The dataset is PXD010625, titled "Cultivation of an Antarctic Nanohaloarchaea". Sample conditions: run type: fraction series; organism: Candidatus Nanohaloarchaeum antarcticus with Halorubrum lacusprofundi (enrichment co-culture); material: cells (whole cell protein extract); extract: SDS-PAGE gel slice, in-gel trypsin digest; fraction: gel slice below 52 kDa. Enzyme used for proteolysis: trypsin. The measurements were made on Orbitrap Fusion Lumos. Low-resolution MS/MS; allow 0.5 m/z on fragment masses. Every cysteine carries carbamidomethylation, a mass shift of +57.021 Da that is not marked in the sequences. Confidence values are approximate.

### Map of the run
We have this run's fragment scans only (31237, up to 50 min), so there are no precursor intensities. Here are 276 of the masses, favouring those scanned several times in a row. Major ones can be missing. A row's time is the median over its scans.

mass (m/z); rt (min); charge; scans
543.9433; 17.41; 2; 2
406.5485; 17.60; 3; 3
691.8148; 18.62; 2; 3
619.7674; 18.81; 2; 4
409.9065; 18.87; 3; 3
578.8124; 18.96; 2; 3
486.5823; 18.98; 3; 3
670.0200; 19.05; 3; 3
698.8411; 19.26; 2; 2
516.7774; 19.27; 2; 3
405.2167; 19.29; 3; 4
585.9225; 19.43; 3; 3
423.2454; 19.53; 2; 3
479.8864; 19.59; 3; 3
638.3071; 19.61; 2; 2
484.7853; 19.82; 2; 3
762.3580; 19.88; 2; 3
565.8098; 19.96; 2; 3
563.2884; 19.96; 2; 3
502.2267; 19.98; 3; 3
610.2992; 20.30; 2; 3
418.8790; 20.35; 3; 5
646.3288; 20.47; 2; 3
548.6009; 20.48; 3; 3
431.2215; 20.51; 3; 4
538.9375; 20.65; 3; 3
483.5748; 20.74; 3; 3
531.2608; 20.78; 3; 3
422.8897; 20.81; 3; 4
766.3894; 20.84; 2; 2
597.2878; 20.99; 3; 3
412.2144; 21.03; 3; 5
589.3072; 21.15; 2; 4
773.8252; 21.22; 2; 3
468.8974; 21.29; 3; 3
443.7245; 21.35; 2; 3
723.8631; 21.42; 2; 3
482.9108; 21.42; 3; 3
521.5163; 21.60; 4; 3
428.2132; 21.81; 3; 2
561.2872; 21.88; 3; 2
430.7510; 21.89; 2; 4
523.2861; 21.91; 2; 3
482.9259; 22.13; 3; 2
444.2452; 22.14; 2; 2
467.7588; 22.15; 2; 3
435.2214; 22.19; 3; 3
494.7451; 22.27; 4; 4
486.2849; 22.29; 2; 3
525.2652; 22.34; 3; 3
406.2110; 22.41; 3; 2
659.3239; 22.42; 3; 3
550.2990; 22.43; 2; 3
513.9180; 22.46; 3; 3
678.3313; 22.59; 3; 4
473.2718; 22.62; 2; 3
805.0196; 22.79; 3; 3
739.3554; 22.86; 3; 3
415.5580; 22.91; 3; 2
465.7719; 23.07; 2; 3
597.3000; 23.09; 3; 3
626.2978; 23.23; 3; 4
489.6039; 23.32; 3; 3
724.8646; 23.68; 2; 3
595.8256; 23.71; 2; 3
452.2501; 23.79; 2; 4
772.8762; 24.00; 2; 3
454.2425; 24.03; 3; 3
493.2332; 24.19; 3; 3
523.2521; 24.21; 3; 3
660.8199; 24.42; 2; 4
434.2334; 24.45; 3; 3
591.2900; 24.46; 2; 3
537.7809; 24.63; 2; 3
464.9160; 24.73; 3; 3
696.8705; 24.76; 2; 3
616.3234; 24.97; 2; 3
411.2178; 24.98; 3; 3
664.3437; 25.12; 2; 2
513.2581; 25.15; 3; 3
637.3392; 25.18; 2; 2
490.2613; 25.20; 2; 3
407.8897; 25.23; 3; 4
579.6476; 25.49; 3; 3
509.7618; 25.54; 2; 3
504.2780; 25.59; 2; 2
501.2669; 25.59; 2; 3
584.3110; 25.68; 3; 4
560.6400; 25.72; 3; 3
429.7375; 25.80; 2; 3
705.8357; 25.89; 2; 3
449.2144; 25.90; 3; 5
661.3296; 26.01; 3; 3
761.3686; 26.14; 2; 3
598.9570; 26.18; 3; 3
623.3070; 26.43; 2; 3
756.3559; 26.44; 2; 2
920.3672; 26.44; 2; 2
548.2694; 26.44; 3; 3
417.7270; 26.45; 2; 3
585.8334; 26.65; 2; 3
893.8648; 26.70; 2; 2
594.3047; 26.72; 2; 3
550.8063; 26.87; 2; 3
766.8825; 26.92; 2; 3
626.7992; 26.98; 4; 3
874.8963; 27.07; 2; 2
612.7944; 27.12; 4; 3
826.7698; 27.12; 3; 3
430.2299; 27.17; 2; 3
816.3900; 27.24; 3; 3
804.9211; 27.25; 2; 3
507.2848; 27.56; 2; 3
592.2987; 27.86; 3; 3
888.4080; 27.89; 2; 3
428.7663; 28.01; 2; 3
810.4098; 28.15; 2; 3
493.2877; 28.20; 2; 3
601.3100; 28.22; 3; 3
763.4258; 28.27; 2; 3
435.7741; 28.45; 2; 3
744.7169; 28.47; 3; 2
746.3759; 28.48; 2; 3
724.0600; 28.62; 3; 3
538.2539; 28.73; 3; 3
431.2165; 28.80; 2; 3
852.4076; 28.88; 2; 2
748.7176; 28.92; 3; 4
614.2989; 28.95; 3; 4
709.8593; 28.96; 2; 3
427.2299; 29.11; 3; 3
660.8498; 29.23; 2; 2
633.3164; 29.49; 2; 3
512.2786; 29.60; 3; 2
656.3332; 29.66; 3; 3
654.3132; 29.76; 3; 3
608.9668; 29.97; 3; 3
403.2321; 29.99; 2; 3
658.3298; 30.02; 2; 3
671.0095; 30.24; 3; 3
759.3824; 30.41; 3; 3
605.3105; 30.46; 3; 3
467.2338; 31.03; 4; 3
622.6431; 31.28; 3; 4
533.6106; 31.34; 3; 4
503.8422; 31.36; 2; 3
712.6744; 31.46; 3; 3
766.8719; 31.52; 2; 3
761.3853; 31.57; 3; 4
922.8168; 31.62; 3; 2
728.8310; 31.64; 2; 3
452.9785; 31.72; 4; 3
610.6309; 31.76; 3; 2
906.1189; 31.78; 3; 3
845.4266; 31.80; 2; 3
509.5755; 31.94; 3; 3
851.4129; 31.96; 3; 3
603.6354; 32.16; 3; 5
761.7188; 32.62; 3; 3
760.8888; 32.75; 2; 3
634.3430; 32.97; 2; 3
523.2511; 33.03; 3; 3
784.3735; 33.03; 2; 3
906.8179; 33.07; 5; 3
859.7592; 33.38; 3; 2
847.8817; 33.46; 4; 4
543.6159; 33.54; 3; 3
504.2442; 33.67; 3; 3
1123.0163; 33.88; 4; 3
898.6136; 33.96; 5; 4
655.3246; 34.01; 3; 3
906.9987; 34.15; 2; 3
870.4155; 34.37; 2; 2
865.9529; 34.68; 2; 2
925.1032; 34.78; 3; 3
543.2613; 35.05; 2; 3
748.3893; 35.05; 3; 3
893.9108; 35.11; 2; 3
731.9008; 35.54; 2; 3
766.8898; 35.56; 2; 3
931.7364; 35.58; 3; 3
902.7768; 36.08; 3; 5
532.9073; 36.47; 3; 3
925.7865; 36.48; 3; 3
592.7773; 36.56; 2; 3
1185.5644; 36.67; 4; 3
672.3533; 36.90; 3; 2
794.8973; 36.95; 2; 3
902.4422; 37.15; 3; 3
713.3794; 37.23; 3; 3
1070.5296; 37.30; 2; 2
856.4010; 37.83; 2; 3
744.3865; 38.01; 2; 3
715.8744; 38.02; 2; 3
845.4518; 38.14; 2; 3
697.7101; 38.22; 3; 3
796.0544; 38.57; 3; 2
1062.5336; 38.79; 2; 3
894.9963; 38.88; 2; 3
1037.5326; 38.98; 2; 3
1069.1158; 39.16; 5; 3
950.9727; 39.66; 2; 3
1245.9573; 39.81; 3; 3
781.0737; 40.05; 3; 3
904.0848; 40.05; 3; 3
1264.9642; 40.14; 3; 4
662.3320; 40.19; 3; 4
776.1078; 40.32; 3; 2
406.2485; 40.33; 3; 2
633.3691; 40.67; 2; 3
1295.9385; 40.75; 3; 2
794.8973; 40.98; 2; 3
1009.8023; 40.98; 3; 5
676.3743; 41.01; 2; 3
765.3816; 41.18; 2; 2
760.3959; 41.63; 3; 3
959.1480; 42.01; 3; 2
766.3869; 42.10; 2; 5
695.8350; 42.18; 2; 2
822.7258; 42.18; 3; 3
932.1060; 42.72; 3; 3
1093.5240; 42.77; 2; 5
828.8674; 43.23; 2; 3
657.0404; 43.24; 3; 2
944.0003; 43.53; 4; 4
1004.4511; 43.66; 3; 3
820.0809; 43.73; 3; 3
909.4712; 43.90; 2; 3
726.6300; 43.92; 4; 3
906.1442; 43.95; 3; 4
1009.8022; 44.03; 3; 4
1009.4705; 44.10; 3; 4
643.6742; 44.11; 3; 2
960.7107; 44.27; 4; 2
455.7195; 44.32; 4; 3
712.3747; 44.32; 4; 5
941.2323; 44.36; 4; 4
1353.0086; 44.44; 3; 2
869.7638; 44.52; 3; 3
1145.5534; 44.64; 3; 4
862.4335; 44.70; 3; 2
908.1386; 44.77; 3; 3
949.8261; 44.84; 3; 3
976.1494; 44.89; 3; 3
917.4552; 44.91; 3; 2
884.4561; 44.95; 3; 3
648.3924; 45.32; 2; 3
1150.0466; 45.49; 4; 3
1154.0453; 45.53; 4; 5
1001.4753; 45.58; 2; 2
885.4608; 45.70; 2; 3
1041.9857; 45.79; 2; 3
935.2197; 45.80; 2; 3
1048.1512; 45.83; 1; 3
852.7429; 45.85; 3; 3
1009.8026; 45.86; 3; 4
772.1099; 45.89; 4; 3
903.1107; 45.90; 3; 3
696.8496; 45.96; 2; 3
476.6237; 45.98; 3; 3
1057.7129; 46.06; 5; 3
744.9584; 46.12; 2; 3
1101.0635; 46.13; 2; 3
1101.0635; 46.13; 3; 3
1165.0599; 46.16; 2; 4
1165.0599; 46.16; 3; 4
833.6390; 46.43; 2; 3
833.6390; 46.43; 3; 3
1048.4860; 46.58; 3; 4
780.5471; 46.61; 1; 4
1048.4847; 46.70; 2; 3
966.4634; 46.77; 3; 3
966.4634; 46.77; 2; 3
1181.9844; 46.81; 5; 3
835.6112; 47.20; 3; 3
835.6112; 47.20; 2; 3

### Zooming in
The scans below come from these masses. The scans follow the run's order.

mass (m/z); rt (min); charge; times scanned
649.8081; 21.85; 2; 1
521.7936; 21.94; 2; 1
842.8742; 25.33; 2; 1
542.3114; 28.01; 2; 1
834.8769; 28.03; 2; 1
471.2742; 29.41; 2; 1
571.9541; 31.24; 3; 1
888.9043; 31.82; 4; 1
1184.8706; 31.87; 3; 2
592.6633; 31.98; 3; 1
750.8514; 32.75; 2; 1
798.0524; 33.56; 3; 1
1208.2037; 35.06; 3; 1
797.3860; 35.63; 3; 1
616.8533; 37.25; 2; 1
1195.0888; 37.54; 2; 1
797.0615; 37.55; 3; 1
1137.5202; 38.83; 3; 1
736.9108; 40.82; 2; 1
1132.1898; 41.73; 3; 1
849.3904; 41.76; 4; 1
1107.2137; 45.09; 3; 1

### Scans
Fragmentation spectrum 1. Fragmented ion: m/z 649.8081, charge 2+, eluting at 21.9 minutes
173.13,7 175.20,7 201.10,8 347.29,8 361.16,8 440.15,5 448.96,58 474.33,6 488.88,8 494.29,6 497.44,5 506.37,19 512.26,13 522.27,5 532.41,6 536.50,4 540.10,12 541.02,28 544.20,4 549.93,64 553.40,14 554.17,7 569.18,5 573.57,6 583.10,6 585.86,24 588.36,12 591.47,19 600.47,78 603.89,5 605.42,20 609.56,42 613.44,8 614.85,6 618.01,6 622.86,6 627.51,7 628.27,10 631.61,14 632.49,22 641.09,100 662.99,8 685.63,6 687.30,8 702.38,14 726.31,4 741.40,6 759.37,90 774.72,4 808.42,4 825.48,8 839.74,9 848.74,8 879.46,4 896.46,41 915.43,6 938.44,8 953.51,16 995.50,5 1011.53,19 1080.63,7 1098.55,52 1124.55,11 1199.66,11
Ions assigned:
- y1 +R, 175.20
- y3 +GE, 361.16
- y4 +L, 474.33
- y5 +N, 588.36
- y6 +N, 702.38
- y7 +G, 759.37
- y8 +H, 896.46
- y8^2, 448.96
- y9 +D, 1011.53
- y9^2, 506.37
- y10 +S, 1098.55
- y10^2, 549.93
- y11 +T, 1199.66
- y11^2, 600.47
- b2 +VT, 201.10
- b8, 825.48
- b9 +L, 938.44
- b10 +G, 995.50
- b11 +E, 1124.55
- y7-H2O, 741.40
- y8-NH3, 879.46
- y10-H2O, 1080.63
- y10-H2O^2, 541.02
- y11-H2O^2, 591.47
- b5-H2O, 522.27
- b8-NH3, 808.42
- a2, 173.13
- a5, 512.26
- precursor-H2O^2, 641.09
Proposed sequence: VTSDHGNNLGER - 99%

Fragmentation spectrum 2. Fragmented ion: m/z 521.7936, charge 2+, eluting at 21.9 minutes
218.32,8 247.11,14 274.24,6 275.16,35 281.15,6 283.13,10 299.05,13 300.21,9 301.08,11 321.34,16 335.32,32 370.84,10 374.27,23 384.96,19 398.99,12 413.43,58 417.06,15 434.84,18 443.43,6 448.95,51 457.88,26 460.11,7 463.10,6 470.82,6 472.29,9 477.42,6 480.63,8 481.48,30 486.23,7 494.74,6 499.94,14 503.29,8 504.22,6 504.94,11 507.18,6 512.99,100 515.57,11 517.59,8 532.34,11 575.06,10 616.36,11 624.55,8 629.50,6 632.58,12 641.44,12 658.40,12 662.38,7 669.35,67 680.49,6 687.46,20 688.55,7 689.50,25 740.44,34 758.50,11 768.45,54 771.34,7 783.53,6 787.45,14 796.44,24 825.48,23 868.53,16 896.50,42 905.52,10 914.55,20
Ions assigned:
- y2 +AK, 218.32
- y3 +G, 275.16
- y4 +V, 374.27
- y6 +FH, 658.40
- y7 +E, 787.45
- y8^2 +R, 472.29
- b4, 532.34
- b5 +H, 669.35
- b5^2, 335.32
- b6 +V, 768.45
- b7 +G, 825.48
- b7^2, 413.43
- b8 +A, 896.50
- b8^2, 448.95
- a8, 868.53
- precursor-H2O^2, 512.99
Proposed sequence: VREFHVGAK - 99%

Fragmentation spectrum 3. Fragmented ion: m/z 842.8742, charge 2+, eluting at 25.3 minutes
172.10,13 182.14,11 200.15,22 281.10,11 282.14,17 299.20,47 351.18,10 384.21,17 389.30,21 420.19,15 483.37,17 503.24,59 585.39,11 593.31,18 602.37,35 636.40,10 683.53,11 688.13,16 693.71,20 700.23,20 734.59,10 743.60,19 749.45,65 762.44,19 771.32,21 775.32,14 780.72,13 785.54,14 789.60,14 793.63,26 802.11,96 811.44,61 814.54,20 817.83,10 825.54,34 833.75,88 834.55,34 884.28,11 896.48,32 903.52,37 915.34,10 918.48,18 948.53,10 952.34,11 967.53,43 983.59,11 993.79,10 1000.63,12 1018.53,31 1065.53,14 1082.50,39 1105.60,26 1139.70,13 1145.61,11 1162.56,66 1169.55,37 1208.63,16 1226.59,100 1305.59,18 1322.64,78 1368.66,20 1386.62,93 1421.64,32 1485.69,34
Ions assigned:
- y4, 389.30
- y5 +N, 503.24
- y6 +V, 602.37
- y7 +F, 749.45
- y8 +M[Oxidation], 896.48
- y9 +A, 967.53
- y10 +D, 1082.50
- y11 +S, 1169.55
- y12 +G, 1226.59
- y13 +C, 1386.62
- y14 +V, 1485.69
- y14^2, 743.60
- b2 +QA, 200.15
- b3 +V, 299.20
- y12-H2O, 1208.63
- y13-H2O, 1368.66
- b2-H2O, 182.14
- b3-NH3, 282.14
- b7-H2O, 700.23
- b8-H2O, 771.32
- b9-H2O, 918.48
- a2, 172.10
- y10-NH3 or b10-H2O, 1065.53
- precursor-H2O^2, 833.75
Proposed sequence: QAVCGSDAM[Oxidation]FVNGGQK - 99%

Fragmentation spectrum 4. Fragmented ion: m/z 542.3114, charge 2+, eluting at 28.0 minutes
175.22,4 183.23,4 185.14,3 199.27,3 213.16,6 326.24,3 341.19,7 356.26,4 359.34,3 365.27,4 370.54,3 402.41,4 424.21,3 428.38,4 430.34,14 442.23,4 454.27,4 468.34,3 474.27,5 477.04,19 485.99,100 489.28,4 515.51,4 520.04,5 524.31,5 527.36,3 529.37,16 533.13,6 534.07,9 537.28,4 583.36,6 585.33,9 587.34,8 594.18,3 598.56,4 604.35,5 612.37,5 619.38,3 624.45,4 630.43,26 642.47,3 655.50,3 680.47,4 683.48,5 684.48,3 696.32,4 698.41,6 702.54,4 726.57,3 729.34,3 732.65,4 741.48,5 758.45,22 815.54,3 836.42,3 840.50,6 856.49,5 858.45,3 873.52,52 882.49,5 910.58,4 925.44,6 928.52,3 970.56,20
Ions assigned:
- y1 +R, 175.22
- y3 +LA, 359.34
- y4 +A, 430.34
- y5 +V, 529.37
- y6 +T, 630.43
- y7 +Q, 758.45
- y8 +D, 873.52
- y9 +P, 970.56
- y9^2, 485.99
- b3 +LPD, 326.24
- b4 +Q, 454.27
- y6-H2O, 612.37
- y7-NH3, 741.48
- y8-NH3, 856.49
- y9-H2O^2, 477.04
- b5-H2O, 537.28
- a2, 183.23
Proposed sequence: LPDQTVALAR - 99%

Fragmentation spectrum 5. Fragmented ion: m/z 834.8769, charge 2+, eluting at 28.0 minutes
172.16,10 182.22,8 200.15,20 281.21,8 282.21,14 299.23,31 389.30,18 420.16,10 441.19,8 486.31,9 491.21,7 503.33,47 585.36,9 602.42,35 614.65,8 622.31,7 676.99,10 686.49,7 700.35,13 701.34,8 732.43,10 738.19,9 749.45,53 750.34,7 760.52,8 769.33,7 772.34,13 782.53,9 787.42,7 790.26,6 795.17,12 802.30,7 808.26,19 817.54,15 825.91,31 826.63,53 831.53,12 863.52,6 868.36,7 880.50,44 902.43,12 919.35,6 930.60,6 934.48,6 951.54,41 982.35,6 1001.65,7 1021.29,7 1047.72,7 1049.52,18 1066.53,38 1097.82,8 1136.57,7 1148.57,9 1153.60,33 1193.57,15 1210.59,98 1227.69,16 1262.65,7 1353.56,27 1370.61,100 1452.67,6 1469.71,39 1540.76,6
Compared with scan 3, the neutral mass is about 15.99 Da lighter. Shared peaks include that scan's b2, b3, y4, y5, y6 and y7. Shifted by that mass: scan 3's y8 to 880.50, y9 to 951.54, y10 to 1066.53, y11 to 1153.60, y12 to 1210.59.
Ions assigned:
- y4, 389.30
- y5 +N, 503.33
- y6 +V, 602.42
- y7 +F, 749.45
- y8 +M, 880.50
- y9 +A, 951.54
- y10 +D, 1066.53
- y11 +S, 1153.60
- y12 +G, 1210.59
- y13 +C, 1370.61
- y14 +V, 1469.71
- y15 +A, 1540.76
- b2 +QA, 200.15
- b3 +V, 299.23
- y5-NH3, 486.31
- y7-NH3, 732.43
- y8-NH3, 863.52
- y9-NH3, 934.48
- y11-NH3, 1136.57
- y12-NH3, 1193.57
- y13-NH3, 1353.56
- y13-H2O^2, 676.99
- y14-NH3, 1452.67
- b2-H2O, 182.22
- b3-H2O, 281.21
- b3-NH3, 282.21
- b4-H2O, 441.19
- b7-H2O, 700.35
- b8-NH3, 772.34
- b9-H2O, 902.43
- b11-H2O, 1148.57
- b12-H2O, 1262.65
- a2, 172.16
- y6-NH3 or b6-H2O, 585.36
- y10-NH3 or b10-H2O, 1049.52
- precursor-H2O^2, 825.91
- y7+i, 750.34
Proposed sequence: QAVCGSDAMFVNGGQK - 99%

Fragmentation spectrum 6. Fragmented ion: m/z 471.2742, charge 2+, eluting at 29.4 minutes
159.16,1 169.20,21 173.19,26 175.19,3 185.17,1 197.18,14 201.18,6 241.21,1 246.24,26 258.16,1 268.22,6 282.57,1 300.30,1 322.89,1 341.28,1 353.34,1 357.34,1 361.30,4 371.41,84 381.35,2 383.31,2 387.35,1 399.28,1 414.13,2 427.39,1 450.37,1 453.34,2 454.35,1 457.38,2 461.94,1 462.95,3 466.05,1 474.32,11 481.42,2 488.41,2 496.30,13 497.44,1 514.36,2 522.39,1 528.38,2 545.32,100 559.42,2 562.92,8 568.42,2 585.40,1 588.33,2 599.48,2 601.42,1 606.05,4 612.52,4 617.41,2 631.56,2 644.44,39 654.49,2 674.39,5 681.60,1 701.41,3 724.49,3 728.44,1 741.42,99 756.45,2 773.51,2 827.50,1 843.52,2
Ions assigned:
- y1 +R, 175.19
- y2 +A, 246.24
- y3 +D, 361.30
- y4 +L, 474.32
- y5 +A, 545.32
- y6 +V, 644.44
- y7 +P, 741.42
- y7^2, 371.41
- b2 +SI, 201.18
- y7-NH3, 724.49
- a2, 173.19
Proposed sequence: SIPVALDAR - 99%

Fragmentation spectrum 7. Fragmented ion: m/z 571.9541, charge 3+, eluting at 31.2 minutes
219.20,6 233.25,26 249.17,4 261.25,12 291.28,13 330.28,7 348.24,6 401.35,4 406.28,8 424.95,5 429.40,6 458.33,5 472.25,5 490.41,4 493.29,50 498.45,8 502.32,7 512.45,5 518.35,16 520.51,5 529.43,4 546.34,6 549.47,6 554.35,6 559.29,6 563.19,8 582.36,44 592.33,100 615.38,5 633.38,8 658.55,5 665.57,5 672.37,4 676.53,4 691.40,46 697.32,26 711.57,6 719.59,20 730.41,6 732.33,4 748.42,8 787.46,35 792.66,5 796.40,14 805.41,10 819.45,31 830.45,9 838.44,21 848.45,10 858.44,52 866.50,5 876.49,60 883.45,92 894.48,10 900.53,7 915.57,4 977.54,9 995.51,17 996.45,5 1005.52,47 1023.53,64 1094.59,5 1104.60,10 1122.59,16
Ions assigned:
- y3 +SGK, 291.28
- y4 +D, 406.28
- y5 +S, 493.29
- y6 +V, 592.33
- y7 +V, 691.40
- y8 +F, 838.44
- y14^2, 719.59
- b5, 633.38
- b6 +D, 748.42
- b7 +G, 805.41
- b8 +A, 876.49
- b9 +F, 1023.53
- b9^2, 512.45
- b10 +V, 1122.59
- b4-H2O, 502.32
- b5-H2O, 615.38
- b6-H2O, 730.41
- b7-H2O, 787.46
- b8-H2O, 858.44
- b9-H2O, 1005.52
- b10-H2O, 1104.60
- a2, 249.17
- a8, 848.45
- a9, 995.51
Proposed sequence: EFSRLDGAFVVSDSGK - 99%

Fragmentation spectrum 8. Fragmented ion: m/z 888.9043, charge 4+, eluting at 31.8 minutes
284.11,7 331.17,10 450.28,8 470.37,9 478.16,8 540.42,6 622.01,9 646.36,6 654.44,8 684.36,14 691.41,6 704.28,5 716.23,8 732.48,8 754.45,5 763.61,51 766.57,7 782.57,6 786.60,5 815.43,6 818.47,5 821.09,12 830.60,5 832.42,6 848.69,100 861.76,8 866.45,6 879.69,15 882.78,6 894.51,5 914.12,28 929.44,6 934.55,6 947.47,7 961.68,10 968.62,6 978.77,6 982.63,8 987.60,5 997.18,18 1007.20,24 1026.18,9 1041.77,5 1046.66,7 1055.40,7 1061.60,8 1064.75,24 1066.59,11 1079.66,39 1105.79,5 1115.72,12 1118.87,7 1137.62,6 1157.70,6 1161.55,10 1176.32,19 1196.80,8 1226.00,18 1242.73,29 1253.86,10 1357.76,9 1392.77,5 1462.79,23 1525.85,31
Ions assigned:
- y5, 654.44
- y6 +Q, 782.57
- y8 +SL, 982.63
- y9 +P, 1079.66
- y9^2, 540.42
- y10 +Y, 1242.73
- y10^2, 622.01
- y11 +D, 1357.76
- y13 +PA, 1525.85
- y13^2, 763.61
- y14^2 +D, 821.09
- y16^2 +GE, 914.12
- y17^2 +E, 978.77
- y18^2 +G, 1007.20
- y19^2 +D, 1064.75
- y21^2 +YT, 1196.80
- y22^2 +D, 1253.86
- y28^3, 1026.18
- b3 +TDN, 331.17
- b4 +F, 478.16
- b6 +PA, 646.36
- b8 +SV, 832.42
- b9 +D, 947.47
- b10 +V, 1046.66
- b11 +D, 1161.55
- y9-H2O, 1061.60
- b8-NH3, 815.43
- b9-H2O, 929.44
- a4, 450.28
Proposed sequence: TDNFPASVDVDYTDGEGEDPADYPSLQHKIEK - 99%

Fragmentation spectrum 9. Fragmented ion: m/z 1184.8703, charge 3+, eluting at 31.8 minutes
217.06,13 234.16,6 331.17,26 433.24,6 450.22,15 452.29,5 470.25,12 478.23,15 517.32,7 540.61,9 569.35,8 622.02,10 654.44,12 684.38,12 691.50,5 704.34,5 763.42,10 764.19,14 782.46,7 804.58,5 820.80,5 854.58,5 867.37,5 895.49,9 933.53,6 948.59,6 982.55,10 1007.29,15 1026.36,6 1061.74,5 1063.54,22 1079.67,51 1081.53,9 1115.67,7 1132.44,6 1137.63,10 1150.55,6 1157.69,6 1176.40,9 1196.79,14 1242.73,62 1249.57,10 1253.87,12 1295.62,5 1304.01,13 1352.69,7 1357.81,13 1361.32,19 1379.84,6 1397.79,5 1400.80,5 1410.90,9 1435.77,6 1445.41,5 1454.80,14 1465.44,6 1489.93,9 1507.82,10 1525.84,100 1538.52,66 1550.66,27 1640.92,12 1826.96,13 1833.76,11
The same neutral mass as scan 8, in a different charge state and at about the same time. Shared peaks include scan 8's y10, y10^2, y11, y13, y13^2, y18^2, y21^2 and y22^2.
Ions assigned:
- y4, 517.32
- y5 +H, 654.44
- y6 +Q, 782.46
- y7 +L, 895.49
- y8 +S, 982.55
- y9 +P, 1079.67
- y9^2, 540.61
- y10 +Y, 1242.73
- y10^2, 622.02
- y11 +D, 1357.81
- y13 +PA, 1525.84
- y13^2, 763.42
- y14 +D, 1640.92
- y16 +GE, 1826.96
- y18^2 +GE, 1007.29
- y21^2 +YTD, 1196.79
- y22^2 +D, 1253.87
- y23^2 +V, 1304.01
- y24^2 +D, 1361.32
- y25^2 +V, 1410.90
- y27^2 +AS, 1489.93
- y28^2 +P, 1538.52
- b2 +TD, 217.06
- b3 +N, 331.17
- b4 +F, 478.23
- y9-H2O, 1061.74
- y13-H2O, 1507.82
- y26-H2O^2, 1445.41
- a4, 450.22
Proposed sequence: TDNFPASVDVDYTDGEGEDPADYPSLQHKIEK - 99%

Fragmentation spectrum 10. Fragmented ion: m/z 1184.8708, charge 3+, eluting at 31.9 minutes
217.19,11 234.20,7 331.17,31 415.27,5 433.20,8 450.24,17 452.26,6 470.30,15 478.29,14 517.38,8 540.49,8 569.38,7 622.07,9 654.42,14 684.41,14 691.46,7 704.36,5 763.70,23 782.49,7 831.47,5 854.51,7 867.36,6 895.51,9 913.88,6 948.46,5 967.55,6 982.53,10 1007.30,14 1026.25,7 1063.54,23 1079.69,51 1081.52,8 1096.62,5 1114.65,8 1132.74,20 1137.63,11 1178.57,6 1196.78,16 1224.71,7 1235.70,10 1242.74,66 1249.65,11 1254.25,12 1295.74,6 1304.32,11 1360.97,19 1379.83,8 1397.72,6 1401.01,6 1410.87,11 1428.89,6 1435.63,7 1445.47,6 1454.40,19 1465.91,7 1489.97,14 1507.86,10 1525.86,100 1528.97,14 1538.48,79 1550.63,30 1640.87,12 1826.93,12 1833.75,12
Same precursor as scan 9 and at about the same time. Shared peaks include that scan's y16, y18^2, y21^2, y22^2, y24^2, y25^2, y27^2 and y28^2.
Ions assigned:
- y4, 517.38
- y5 +H, 654.42
- y6 +Q, 782.49
- y7 +L, 895.51
- y8 +S, 982.53
- y9 +P, 1079.69
- y9^2, 540.49
- y10 +Y, 1242.74
- y10^2, 622.07
- y12 +AD, 1428.89
- y13 +P, 1525.86
- y13^2, 763.70
- y14 +D, 1640.87
- y16 +GE, 1826.93
- y16^2, 913.88
- y18^2 +GE, 1007.30
- y21^2 +YTD, 1196.78
- y22^2 +D, 1254.25
- y24^2 +DV, 1360.97
- y25^2 +V, 1410.87
- y26^2 +S, 1454.40
- y27^2 +A, 1489.97
- y28^2 +P, 1538.48
- b2 +TD, 217.19
- b3 +N, 331.17
- b4 +F, 478.29
- y10-H2O, 1224.71
- y13-H2O, 1507.86
- a4, 450.24
- a13, 1397.72
Proposed sequence: TDNFPASVDVDYTDGEGEDPADYPSLQHKIEK - 99%

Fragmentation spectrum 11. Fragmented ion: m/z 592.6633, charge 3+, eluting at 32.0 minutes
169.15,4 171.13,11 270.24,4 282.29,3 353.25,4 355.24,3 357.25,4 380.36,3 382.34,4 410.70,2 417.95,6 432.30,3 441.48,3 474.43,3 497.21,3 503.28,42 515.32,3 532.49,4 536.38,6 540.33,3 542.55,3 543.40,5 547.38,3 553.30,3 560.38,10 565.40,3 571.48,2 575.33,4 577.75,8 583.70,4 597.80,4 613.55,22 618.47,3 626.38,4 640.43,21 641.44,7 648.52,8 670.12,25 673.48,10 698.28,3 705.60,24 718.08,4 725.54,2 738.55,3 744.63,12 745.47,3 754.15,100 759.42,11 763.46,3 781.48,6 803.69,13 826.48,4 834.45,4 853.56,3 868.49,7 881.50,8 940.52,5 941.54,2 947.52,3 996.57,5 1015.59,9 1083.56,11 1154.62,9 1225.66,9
Ions assigned:
- y4, 432.30
- y5 +A, 503.28
- y6 +G, 560.38
- y7 +L, 673.48
- y8 +A, 744.63
- y9 +H, 881.50
- y10 +D, 996.57
- y11 +S, 1083.56
- y11^2, 542.55
- y12 +A, 1154.62
- y12^2, 577.75
- y13 +A, 1225.66
- y13^2, 613.55
- y14^2 +I, 670.12
- y15^2 +A, 705.60
- y16^2 +P, 754.15
- y17^2 +V, 803.69
- b2 +AV, 171.13
- b3 +V, 270.24
- y8+i, 745.47
Proposed sequence: AVVPAIAASDHALGAVASR - 99%

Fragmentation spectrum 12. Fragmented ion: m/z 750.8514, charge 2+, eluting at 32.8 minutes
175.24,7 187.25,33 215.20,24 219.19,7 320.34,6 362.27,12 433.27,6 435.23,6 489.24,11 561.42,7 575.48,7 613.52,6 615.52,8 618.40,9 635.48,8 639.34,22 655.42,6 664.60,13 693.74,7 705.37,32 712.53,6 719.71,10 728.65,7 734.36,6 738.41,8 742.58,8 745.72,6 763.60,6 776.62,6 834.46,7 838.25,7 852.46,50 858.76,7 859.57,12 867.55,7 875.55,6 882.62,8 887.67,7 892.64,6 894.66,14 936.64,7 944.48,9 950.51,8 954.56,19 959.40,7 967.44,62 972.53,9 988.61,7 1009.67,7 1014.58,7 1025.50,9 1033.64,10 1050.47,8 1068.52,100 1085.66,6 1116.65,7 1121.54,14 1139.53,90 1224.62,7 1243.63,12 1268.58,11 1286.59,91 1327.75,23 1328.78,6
Ions assigned:
- y1 +R, 175.24
- y4 +NAE, 489.24
- y5 +E, 618.40
- y6 +S, 705.37
- y7 +F, 852.46
- y8 +D, 967.44
- y9 +T, 1068.52
- y10 +A, 1139.53
- y11 +F, 1286.59
- b2 +TL, 215.20
- b3 +F, 362.27
- b4 +A, 433.27
- y7-H2O, 834.46
- y8-NH3, 950.51
- y9-H2O, 1050.47
- y10-H2O, 1121.54
- y11-H2O, 1268.58
- a2, 187.25
Proposed sequence: TLFATDFSENAER - 99%

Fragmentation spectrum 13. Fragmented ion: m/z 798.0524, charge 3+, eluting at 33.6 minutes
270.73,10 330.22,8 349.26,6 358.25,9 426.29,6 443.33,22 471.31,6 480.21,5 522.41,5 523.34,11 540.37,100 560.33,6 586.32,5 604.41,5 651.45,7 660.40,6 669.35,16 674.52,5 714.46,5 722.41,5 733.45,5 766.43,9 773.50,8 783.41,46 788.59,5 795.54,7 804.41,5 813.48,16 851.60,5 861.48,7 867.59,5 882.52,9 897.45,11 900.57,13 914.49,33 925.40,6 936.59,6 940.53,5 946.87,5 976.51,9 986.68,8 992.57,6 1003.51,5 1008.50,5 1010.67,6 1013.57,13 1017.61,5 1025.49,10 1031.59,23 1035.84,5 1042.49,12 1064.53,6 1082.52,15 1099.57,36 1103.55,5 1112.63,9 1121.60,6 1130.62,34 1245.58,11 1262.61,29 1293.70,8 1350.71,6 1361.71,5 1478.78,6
Ions assigned:
- y4, 443.33
- y5 +P, 540.37
- y5^2, 270.73
- y6 +E, 669.35
- y7 +N, 783.41
- y8 +M, 914.49
- y9 +Q, 1042.49
- y10 +G, 1099.57
- y11 +Y, 1262.61
- y12 +V, 1361.71
- b4, 358.25
- b5 +L, 471.31
- b6 +D, 586.32
- b7 +K, 714.46
- b8 +V, 813.48
- b9 +S, 900.57
- b10 +M, 1031.59
- b11 +V, 1130.62
- b12 +Y, 1293.70
- b13 +G, 1350.71
- b14 +Q, 1478.78
- y4-NH3, 426.29
- y5-NH3, 523.34
- y6-H2O, 651.45
- y7-NH3, 766.43
- y8-NH3, 897.45
- y9-NH3, 1025.49
- y10-NH3, 1082.52
- y11-NH3, 1245.58
- b8-H2O, 795.54
- b9-H2O, 882.52
- b10-H2O, 1013.57
- b11-H2O, 1112.63
- a4, 330.22
Proposed sequence: GSNVLDKVSMVYGQMNEPPGNR - 99%

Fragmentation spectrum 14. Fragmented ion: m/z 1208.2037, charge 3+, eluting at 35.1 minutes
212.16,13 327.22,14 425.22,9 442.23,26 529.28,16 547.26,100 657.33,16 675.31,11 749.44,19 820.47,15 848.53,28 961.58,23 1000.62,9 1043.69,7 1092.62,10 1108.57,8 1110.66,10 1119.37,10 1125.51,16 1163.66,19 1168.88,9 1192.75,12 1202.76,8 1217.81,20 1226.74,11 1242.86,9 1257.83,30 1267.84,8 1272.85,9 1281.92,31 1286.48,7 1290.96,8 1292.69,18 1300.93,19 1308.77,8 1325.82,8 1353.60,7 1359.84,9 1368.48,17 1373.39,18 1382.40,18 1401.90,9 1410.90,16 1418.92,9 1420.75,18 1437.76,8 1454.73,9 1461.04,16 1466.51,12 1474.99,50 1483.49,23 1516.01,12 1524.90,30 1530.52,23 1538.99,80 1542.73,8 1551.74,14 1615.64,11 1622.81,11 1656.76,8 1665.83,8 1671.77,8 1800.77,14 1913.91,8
Ions assigned:
- y5, 547.26
- y6 +Q, 675.31
- y13, 1542.73
- y14 +E, 1671.77
- y15 +E, 1800.77
- y25^2, 1437.76
- b8, 749.44
- b9 +V, 848.53
- b10 +L, 961.58
- b12 +SD, 1163.66
- b13 +E, 1292.69
- b14 +Q, 1420.75
- b15 +M, 1551.74
- b16 +A, 1622.81
- b21^2, 1119.37
- b22^2 +F, 1192.75
- b24^2 +ES, 1300.93
- b25^2 +Y, 1382.40
- b26^2 +G, 1410.90
- b27^2 +Q, 1474.99
- b28^2 +Q, 1538.99
- y5-H2O, 529.28
- y6-H2O, 657.33
- b3-H2O, 212.16
- b25-H2O^2, 1373.39
- b26-H2O^2, 1401.90
- a9, 820.47
Proposed sequence: ASAVGEPHVLSDEQMATVEERFESYGQQPNDDS - 99%

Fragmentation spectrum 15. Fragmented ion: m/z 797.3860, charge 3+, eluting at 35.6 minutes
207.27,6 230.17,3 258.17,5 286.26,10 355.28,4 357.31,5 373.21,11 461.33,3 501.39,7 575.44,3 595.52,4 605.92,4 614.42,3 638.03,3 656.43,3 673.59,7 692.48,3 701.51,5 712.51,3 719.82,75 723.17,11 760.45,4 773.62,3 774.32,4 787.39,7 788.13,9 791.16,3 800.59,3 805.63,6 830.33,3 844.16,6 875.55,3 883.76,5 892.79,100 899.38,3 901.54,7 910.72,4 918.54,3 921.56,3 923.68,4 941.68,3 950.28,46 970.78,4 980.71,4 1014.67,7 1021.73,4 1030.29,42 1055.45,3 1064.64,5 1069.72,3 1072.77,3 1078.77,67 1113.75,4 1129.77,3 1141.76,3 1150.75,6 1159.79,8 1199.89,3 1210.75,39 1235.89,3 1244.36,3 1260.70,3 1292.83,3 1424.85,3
Ions assigned:
- y5, 461.33
- y8 +VAE, 760.45
- y9 +D, 875.55
- y13^2, 638.03
- y14^2 +A, 673.59
- y15^2 +V, 723.17
- y16^2 +E, 787.39
- y17^2 +I, 844.16
- y18^2 +P, 892.79
- y19^2 +D, 950.28
- y20^2 +C, 1030.29
- y21^2 +P, 1078.77
- y21^3, 719.82
- y22^2 +Y, 1159.79
- y3-NH3, 286.26
- y4-NH3, 373.21
Proposed sequence: AYPCDPIEVATAARDVAEASGAR - 99%

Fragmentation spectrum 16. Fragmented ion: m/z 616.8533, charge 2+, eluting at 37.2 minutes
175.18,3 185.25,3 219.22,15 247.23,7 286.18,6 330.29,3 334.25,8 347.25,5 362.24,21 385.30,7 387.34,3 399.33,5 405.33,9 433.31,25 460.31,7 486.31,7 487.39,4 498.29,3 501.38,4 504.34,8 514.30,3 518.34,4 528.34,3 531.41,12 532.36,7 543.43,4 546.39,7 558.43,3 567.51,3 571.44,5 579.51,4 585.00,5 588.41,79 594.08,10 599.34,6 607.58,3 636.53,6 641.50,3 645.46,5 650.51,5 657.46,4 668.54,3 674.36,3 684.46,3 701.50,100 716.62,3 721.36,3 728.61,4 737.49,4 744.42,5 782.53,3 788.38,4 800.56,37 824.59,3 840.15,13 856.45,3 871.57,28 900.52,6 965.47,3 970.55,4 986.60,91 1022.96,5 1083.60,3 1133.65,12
Ions assigned:
- y1 +R, 175.18
- y4 +EVG, 460.31
- y8, 744.42
- y10 +II, 970.55
- b7, 716.62
- y6 or b5, 588.41
Proposed sequence: YVIIVGAGEVGR - 35%

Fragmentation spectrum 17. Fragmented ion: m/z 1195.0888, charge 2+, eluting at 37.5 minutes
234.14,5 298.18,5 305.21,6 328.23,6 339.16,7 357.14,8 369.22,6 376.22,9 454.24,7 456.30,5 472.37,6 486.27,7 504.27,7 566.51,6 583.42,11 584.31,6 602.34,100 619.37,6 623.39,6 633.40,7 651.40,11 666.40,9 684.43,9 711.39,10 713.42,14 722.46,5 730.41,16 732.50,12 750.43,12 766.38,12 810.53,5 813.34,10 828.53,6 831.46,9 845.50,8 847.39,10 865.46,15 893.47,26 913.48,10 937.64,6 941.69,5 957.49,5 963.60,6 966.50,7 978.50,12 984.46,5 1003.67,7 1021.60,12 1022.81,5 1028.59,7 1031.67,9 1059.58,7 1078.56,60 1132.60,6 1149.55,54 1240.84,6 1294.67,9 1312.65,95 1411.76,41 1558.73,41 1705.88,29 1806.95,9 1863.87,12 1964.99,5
Ions assigned:
- y2 +SK, 234.14
- y3 +A, 305.21
- y4 +A, 376.22
- y6 +PE, 602.34
- y7 +Q, 730.41
- y8 +Y, 893.47
- y9 +Q, 1021.60
- y10 +G, 1078.56
- y11 +A, 1149.55
- y12 +Y, 1312.65
- y13 +V, 1411.76
- y14 +F, 1558.73
- y15 +F, 1705.88
- y16 +T, 1806.95
- y17 +G, 1863.87
- y18 +T, 1964.99
- y19^2 +P, 1031.67
- b3 +IVD, 328.23
- b6 +PTG, 583.42
- b7 +T, 684.43
- b8 +F, 831.46
- b9 +F, 978.50
- b11 +VY, 1240.84
- y7-NH3, 713.42
- y11-NH3, 1132.60
- y12-H2O, 1294.67
- b7-H2O, 666.40
- b8-H2O, 813.34
- b10-H2O, 1059.58
Proposed sequence: IVDPTGTFFVYAGQYQPEAASK - 99%

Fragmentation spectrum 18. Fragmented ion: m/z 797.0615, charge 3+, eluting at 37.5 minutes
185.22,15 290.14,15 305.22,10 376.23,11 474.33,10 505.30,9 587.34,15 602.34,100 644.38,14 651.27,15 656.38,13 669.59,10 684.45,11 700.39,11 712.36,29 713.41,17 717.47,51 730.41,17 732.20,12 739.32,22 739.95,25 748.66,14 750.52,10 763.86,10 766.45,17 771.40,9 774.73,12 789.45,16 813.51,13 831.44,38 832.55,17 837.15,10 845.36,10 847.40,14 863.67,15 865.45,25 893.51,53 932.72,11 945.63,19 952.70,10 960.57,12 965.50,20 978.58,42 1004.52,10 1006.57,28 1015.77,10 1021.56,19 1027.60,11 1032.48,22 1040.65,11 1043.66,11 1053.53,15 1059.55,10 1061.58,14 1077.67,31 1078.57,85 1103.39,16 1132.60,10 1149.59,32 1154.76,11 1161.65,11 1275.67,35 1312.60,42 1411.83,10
Same neutral mass as scan 17, at another charge and at about the same time. The peaks in common include that scan's y6, y7, y8, y9, y10, y11, y12 and y13.
Ions assigned:
- y3 +ASK, 305.22
- y4 +A, 376.23
- y5 +E, 505.30
- y6 +P, 602.34
- y7 +Q, 730.41
- y8 +Y, 893.51
- y9 +Q, 1021.56
- y10 +G, 1078.57
- y11 +A, 1149.59
- y12 +Y, 1312.60
- y13 +V, 1411.83
- y17^2, 932.72
- b7, 684.45
- b8 +F, 831.44
- b9 +F, 978.58
- b10 +V, 1077.67
- y7-H2O, 712.36
- y9-NH3, 1004.52
- y10-NH3, 1061.58
- y11-NH3, 1132.60
- b8-H2O, 813.51
- b9-H2O, 960.57
- b10-H2O, 1059.55
- b14-H2O^2, 739.95
- a2, 185.22
- b12^2 or a7, 656.38
- b8+i, 832.55
Proposed sequence: IVDPTGTFFVYAGQYQPEAASK - 99%

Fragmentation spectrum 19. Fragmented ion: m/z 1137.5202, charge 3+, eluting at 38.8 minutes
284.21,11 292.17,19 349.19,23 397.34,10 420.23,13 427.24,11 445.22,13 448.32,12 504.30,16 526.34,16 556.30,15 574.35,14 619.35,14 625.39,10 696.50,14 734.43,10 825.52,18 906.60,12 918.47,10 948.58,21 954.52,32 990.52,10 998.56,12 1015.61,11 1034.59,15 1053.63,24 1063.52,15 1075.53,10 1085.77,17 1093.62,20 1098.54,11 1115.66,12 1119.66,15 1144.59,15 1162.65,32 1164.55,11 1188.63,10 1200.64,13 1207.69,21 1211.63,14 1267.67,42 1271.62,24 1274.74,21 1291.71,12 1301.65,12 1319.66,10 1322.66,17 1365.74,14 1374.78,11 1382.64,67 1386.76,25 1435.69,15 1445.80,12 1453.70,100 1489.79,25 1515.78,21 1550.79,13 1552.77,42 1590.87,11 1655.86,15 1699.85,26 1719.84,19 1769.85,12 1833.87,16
Ions assigned:
- y2 +HK, 284.21
- y3 +L, 397.34
- y4 +E, 526.34
- y5 +V, 625.39
- y6 +A, 696.50
- y7 +E, 825.52
- y8 +E, 954.52
- y9 +V, 1053.63
- y10 +M[Oxidation], 1200.64
- y11 +A, 1271.62
- y12 +D, 1386.76
- y13 +E, 1515.78
- y15 +GF, 1719.84
- y16 +N, 1833.87
- b2 +YQ, 292.17
- b3 +G, 349.19
- b4 +V, 448.32
- b10, 1034.59
- b12 +VW, 1319.66
- b17^2, 948.58
- b11-H2O, 1115.66
- b12-H2O, 1301.65
- a4, 420.23
- a12, 1291.71
Proposed sequence: YQGVLGSVDDVWEENGFEDAM[Oxidation]VEEAVELHK - 99%

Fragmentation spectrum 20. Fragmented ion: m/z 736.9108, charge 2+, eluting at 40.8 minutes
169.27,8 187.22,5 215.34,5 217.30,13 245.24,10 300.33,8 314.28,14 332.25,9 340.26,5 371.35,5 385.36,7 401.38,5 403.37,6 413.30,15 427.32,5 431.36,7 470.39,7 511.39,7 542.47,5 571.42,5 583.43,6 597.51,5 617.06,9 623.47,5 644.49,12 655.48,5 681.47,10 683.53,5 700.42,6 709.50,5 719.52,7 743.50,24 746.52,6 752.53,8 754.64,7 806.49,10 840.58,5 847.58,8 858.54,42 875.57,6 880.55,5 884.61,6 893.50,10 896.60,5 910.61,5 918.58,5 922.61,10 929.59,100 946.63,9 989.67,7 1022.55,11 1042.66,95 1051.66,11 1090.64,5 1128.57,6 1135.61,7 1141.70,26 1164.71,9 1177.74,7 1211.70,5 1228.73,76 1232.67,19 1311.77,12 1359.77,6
Ions assigned:
- y3 +LIR, 401.38
- y5 +NE, 644.49
- y6 +V, 743.50
- y7 +D, 858.54
- y8 +A, 929.59
- y9 +I, 1042.66
- y10 +V, 1141.70
- y10^2, 571.42
- y11 +S, 1228.73
- y12 +M, 1359.77
- b2 +LM, 245.24
- b3 +S, 332.25
- b4 +V, 431.36
- y7-H2O, 840.58
- y11-NH3, 1211.70
- b3-H2O, 314.28
- b4-H2O, 413.30
- b6-H2O, 597.51
- a2, 217.30
- a4, 403.37
Proposed sequence: LMSVIADVNELIR - 99%

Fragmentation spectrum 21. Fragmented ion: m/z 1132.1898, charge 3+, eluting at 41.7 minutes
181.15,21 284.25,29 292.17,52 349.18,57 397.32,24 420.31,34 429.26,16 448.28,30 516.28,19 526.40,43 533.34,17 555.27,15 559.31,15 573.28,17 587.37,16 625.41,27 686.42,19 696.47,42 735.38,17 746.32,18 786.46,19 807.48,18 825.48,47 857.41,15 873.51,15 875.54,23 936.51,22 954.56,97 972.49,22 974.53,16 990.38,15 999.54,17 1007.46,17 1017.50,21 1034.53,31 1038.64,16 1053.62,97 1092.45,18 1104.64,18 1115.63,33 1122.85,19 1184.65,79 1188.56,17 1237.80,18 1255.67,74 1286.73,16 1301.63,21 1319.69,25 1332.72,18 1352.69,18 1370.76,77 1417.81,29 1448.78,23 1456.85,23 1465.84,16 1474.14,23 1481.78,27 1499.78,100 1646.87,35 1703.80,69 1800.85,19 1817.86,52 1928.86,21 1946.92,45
Compared with scan 19, the neutral mass is about 15.99 Da lighter. The peaks in common include scan 19's y2, y3, y4, y5, y6, y7, y8 and y9. Shifted by that mass: that scan's y10 to 1184.65, y11 to 1255.67, y12 to 1370.76, y13 to 1499.78, y15 to 1703.80.
Ions assigned:
- y2 +HK, 284.25
- y3 +L, 397.32
- y4 +E, 526.40
- y5 +V, 625.41
- y6 +A, 696.47
- y7 +E, 825.48
- y8 +E, 954.56
- y9 +V, 1053.62
- y10 +M, 1184.65
- y11 +A, 1255.67
- y12 +D, 1370.76
- y13 +E, 1499.78
- y14 +F, 1646.87
- y15 +G, 1703.80
- y16 +N, 1817.86
- y17 +E, 1946.92
- y18^2 +E, 1038.64
- y25^2, 1417.81
- y26^2 +L, 1474.14
- b2 +YQ, 292.17
- b3 +G, 349.18
- b4 +V, 448.28
- b10, 1034.53
- b12 +VW, 1319.69
- b13 +E, 1448.78
- y7-H2O, 807.48
- y8-H2O, 936.51
- y12-H2O, 1352.69
- y13-H2O, 1481.78
- y16-NH3, 1800.85
- b8-H2O, 786.46
- b10-NH3, 1017.50
- b11-H2O, 1115.63
- b12-H2O, 1301.63
- a4, 420.31
- a5, 533.34
Proposed sequence: YQGVLGSVDDVWEENGFEDAMVEEAVELHK - 99%

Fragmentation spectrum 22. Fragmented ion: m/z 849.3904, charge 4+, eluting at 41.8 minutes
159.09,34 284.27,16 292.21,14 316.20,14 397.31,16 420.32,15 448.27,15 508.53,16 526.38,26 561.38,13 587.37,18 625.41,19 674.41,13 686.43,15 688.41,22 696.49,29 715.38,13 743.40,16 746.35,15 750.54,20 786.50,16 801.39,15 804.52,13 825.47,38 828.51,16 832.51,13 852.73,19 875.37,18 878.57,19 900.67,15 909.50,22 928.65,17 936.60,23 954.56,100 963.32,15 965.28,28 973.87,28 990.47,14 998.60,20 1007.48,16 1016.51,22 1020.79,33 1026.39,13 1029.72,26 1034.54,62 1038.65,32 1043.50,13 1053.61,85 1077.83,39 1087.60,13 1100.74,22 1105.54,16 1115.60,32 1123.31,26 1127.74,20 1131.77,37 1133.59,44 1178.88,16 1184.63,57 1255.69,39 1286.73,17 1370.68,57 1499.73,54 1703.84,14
Same neutral mass as scan 21, in a different charge state and at about the same time. The peaks in common include scan 21's y8, y9, y10, y11, y12, y13, y15 and y18^2.
Ions assigned:
- y2 +HK, 284.27
- y3 +L, 397.31
- y4 +E, 526.38
- y5 +V, 625.41
- y6 +A, 696.49
- y7 +E, 825.47
- y8 +E, 954.56
- y9 +V, 1053.61
- y10 +M, 1184.63
- y11 +A, 1255.69
- y12 +D, 1370.68
- y13 +E, 1499.73
- y13^2, 750.54
- y15 +GF, 1703.84
- y15^2, 852.73
- y16^2 +N, 909.50
- y17^2 +E, 973.87
- y18^2 +E, 1038.65
- y19^2 +W, 1131.77
- y29^3, 1077.83
- b2 +YQ, 292.21
- b4 +GV, 448.27
- b5 +L, 561.38
- b8 +GSV, 804.52
- b10 +DD, 1034.54
- b11 +V, 1133.59
- b16^2, 875.37
- y8-H2O, 936.60
- b7-NH3, 688.41
- b8-H2O, 786.50
- b11-H2O, 1115.60
- b10-H2O or y27^3, 1016.51
- imm. W, 159.09
Proposed sequence: YQGVLGSVDDVWEENGFEDAMVEEAVELHK - 99%

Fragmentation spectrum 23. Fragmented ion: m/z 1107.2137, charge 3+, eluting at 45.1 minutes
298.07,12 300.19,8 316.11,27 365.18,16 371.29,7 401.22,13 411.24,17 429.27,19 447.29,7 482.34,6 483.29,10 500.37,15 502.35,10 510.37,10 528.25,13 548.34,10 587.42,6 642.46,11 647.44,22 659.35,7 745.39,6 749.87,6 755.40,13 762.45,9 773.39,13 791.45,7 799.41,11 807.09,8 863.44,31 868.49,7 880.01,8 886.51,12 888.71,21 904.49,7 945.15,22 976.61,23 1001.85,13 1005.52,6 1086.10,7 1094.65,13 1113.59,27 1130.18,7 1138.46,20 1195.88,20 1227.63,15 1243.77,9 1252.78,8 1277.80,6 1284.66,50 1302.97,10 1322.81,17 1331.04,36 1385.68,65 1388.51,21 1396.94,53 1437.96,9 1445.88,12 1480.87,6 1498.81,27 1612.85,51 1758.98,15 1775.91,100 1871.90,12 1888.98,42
Ions assigned:
- y4, 447.29
- y5 +T, 548.34
- y6 +V, 647.44
- y7 +D, 762.45
- y8 +T, 863.44
- y9 +I, 976.61
- y10 +H, 1113.59
- y11 +N, 1227.63
- y12 +G, 1284.66
- y13 +T, 1385.68
- y14 +L, 1498.81
- y14^2, 749.87
- y15 +N, 1612.85
- y15^2, 807.09
- y16 +Y, 1775.91
- y16^2, 888.71
- y17 +I, 1888.98
- y17^2, 945.15
- y18^2 +L, 1001.85
- y19^2 +W, 1094.65
- y20^2 +S, 1138.46
- y21^2 +D, 1195.88
- y23^2 +TI, 1302.97
- y24^2 +G, 1331.04
- y25^2 +M, 1396.94
- b3 +EGE, 316.11
- b4 +L, 429.27
- b5 +V, 528.25
- b6 +M, 659.35
- y7-NH3, 745.39
- y14-H2O, 1480.87
- y17-NH3, 1871.90
- b3-H2O, 298.07
- b4-H2O, 411.24
- b5-H2O, 510.37
- b8-H2O, 799.41
- a4, 401.22
Proposed sequence: EGELVMGTIDSWLIYNLTGNHITDVTNASR - 99%

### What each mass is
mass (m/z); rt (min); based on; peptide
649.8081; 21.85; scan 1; VTSDHGNNLGER
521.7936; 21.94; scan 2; VREFHVGAK
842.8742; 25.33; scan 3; QAVCGSDAM[Oxidation]FVNGGQK
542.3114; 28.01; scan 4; LPDQTVALAR
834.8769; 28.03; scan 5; QAVCGSDAMFVNGGQK
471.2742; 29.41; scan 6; SIPVALDAR
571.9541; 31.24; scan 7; EFSRLDGAFVVSDSGK
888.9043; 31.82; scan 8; TDNFPASVDVDYTDGEGEDPADYPSLQHKIEK
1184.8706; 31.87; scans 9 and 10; TDNFPASVDVDYTDGEGEDPADYPSLQHKIEK
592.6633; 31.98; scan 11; AVVPAIAASDHALGAVASR
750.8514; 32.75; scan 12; TLFATDFSENAER
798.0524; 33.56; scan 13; GSNVLDKVSMVYGQMNEPPGNR
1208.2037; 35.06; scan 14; ASAVGEPHVLSDEQMATVEERFESYGQQPNDDS
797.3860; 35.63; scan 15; AYPCDPIEVATAARDVAEASGAR
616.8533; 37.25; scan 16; YVIIVGAGEVGR (only a guess)
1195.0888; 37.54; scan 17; IVDPTGTFFVYAGQYQPEAASK
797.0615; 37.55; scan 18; IVDPTGTFFVYAGQYQPEAASK
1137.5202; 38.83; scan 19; YQGVLGSVDDVWEENGFEDAM[Oxidation]VEEAVELHK
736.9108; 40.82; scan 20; LMSVIADVNELIR
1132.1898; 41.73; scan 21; YQGVLGSVDDVWEENGFEDAMVEEAVELHK
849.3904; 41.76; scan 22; YQGVLGSVDDVWEENGFEDAMVEEAVELHK
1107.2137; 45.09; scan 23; EGELVMGTIDSWLIYNLTGNHITDVTNASR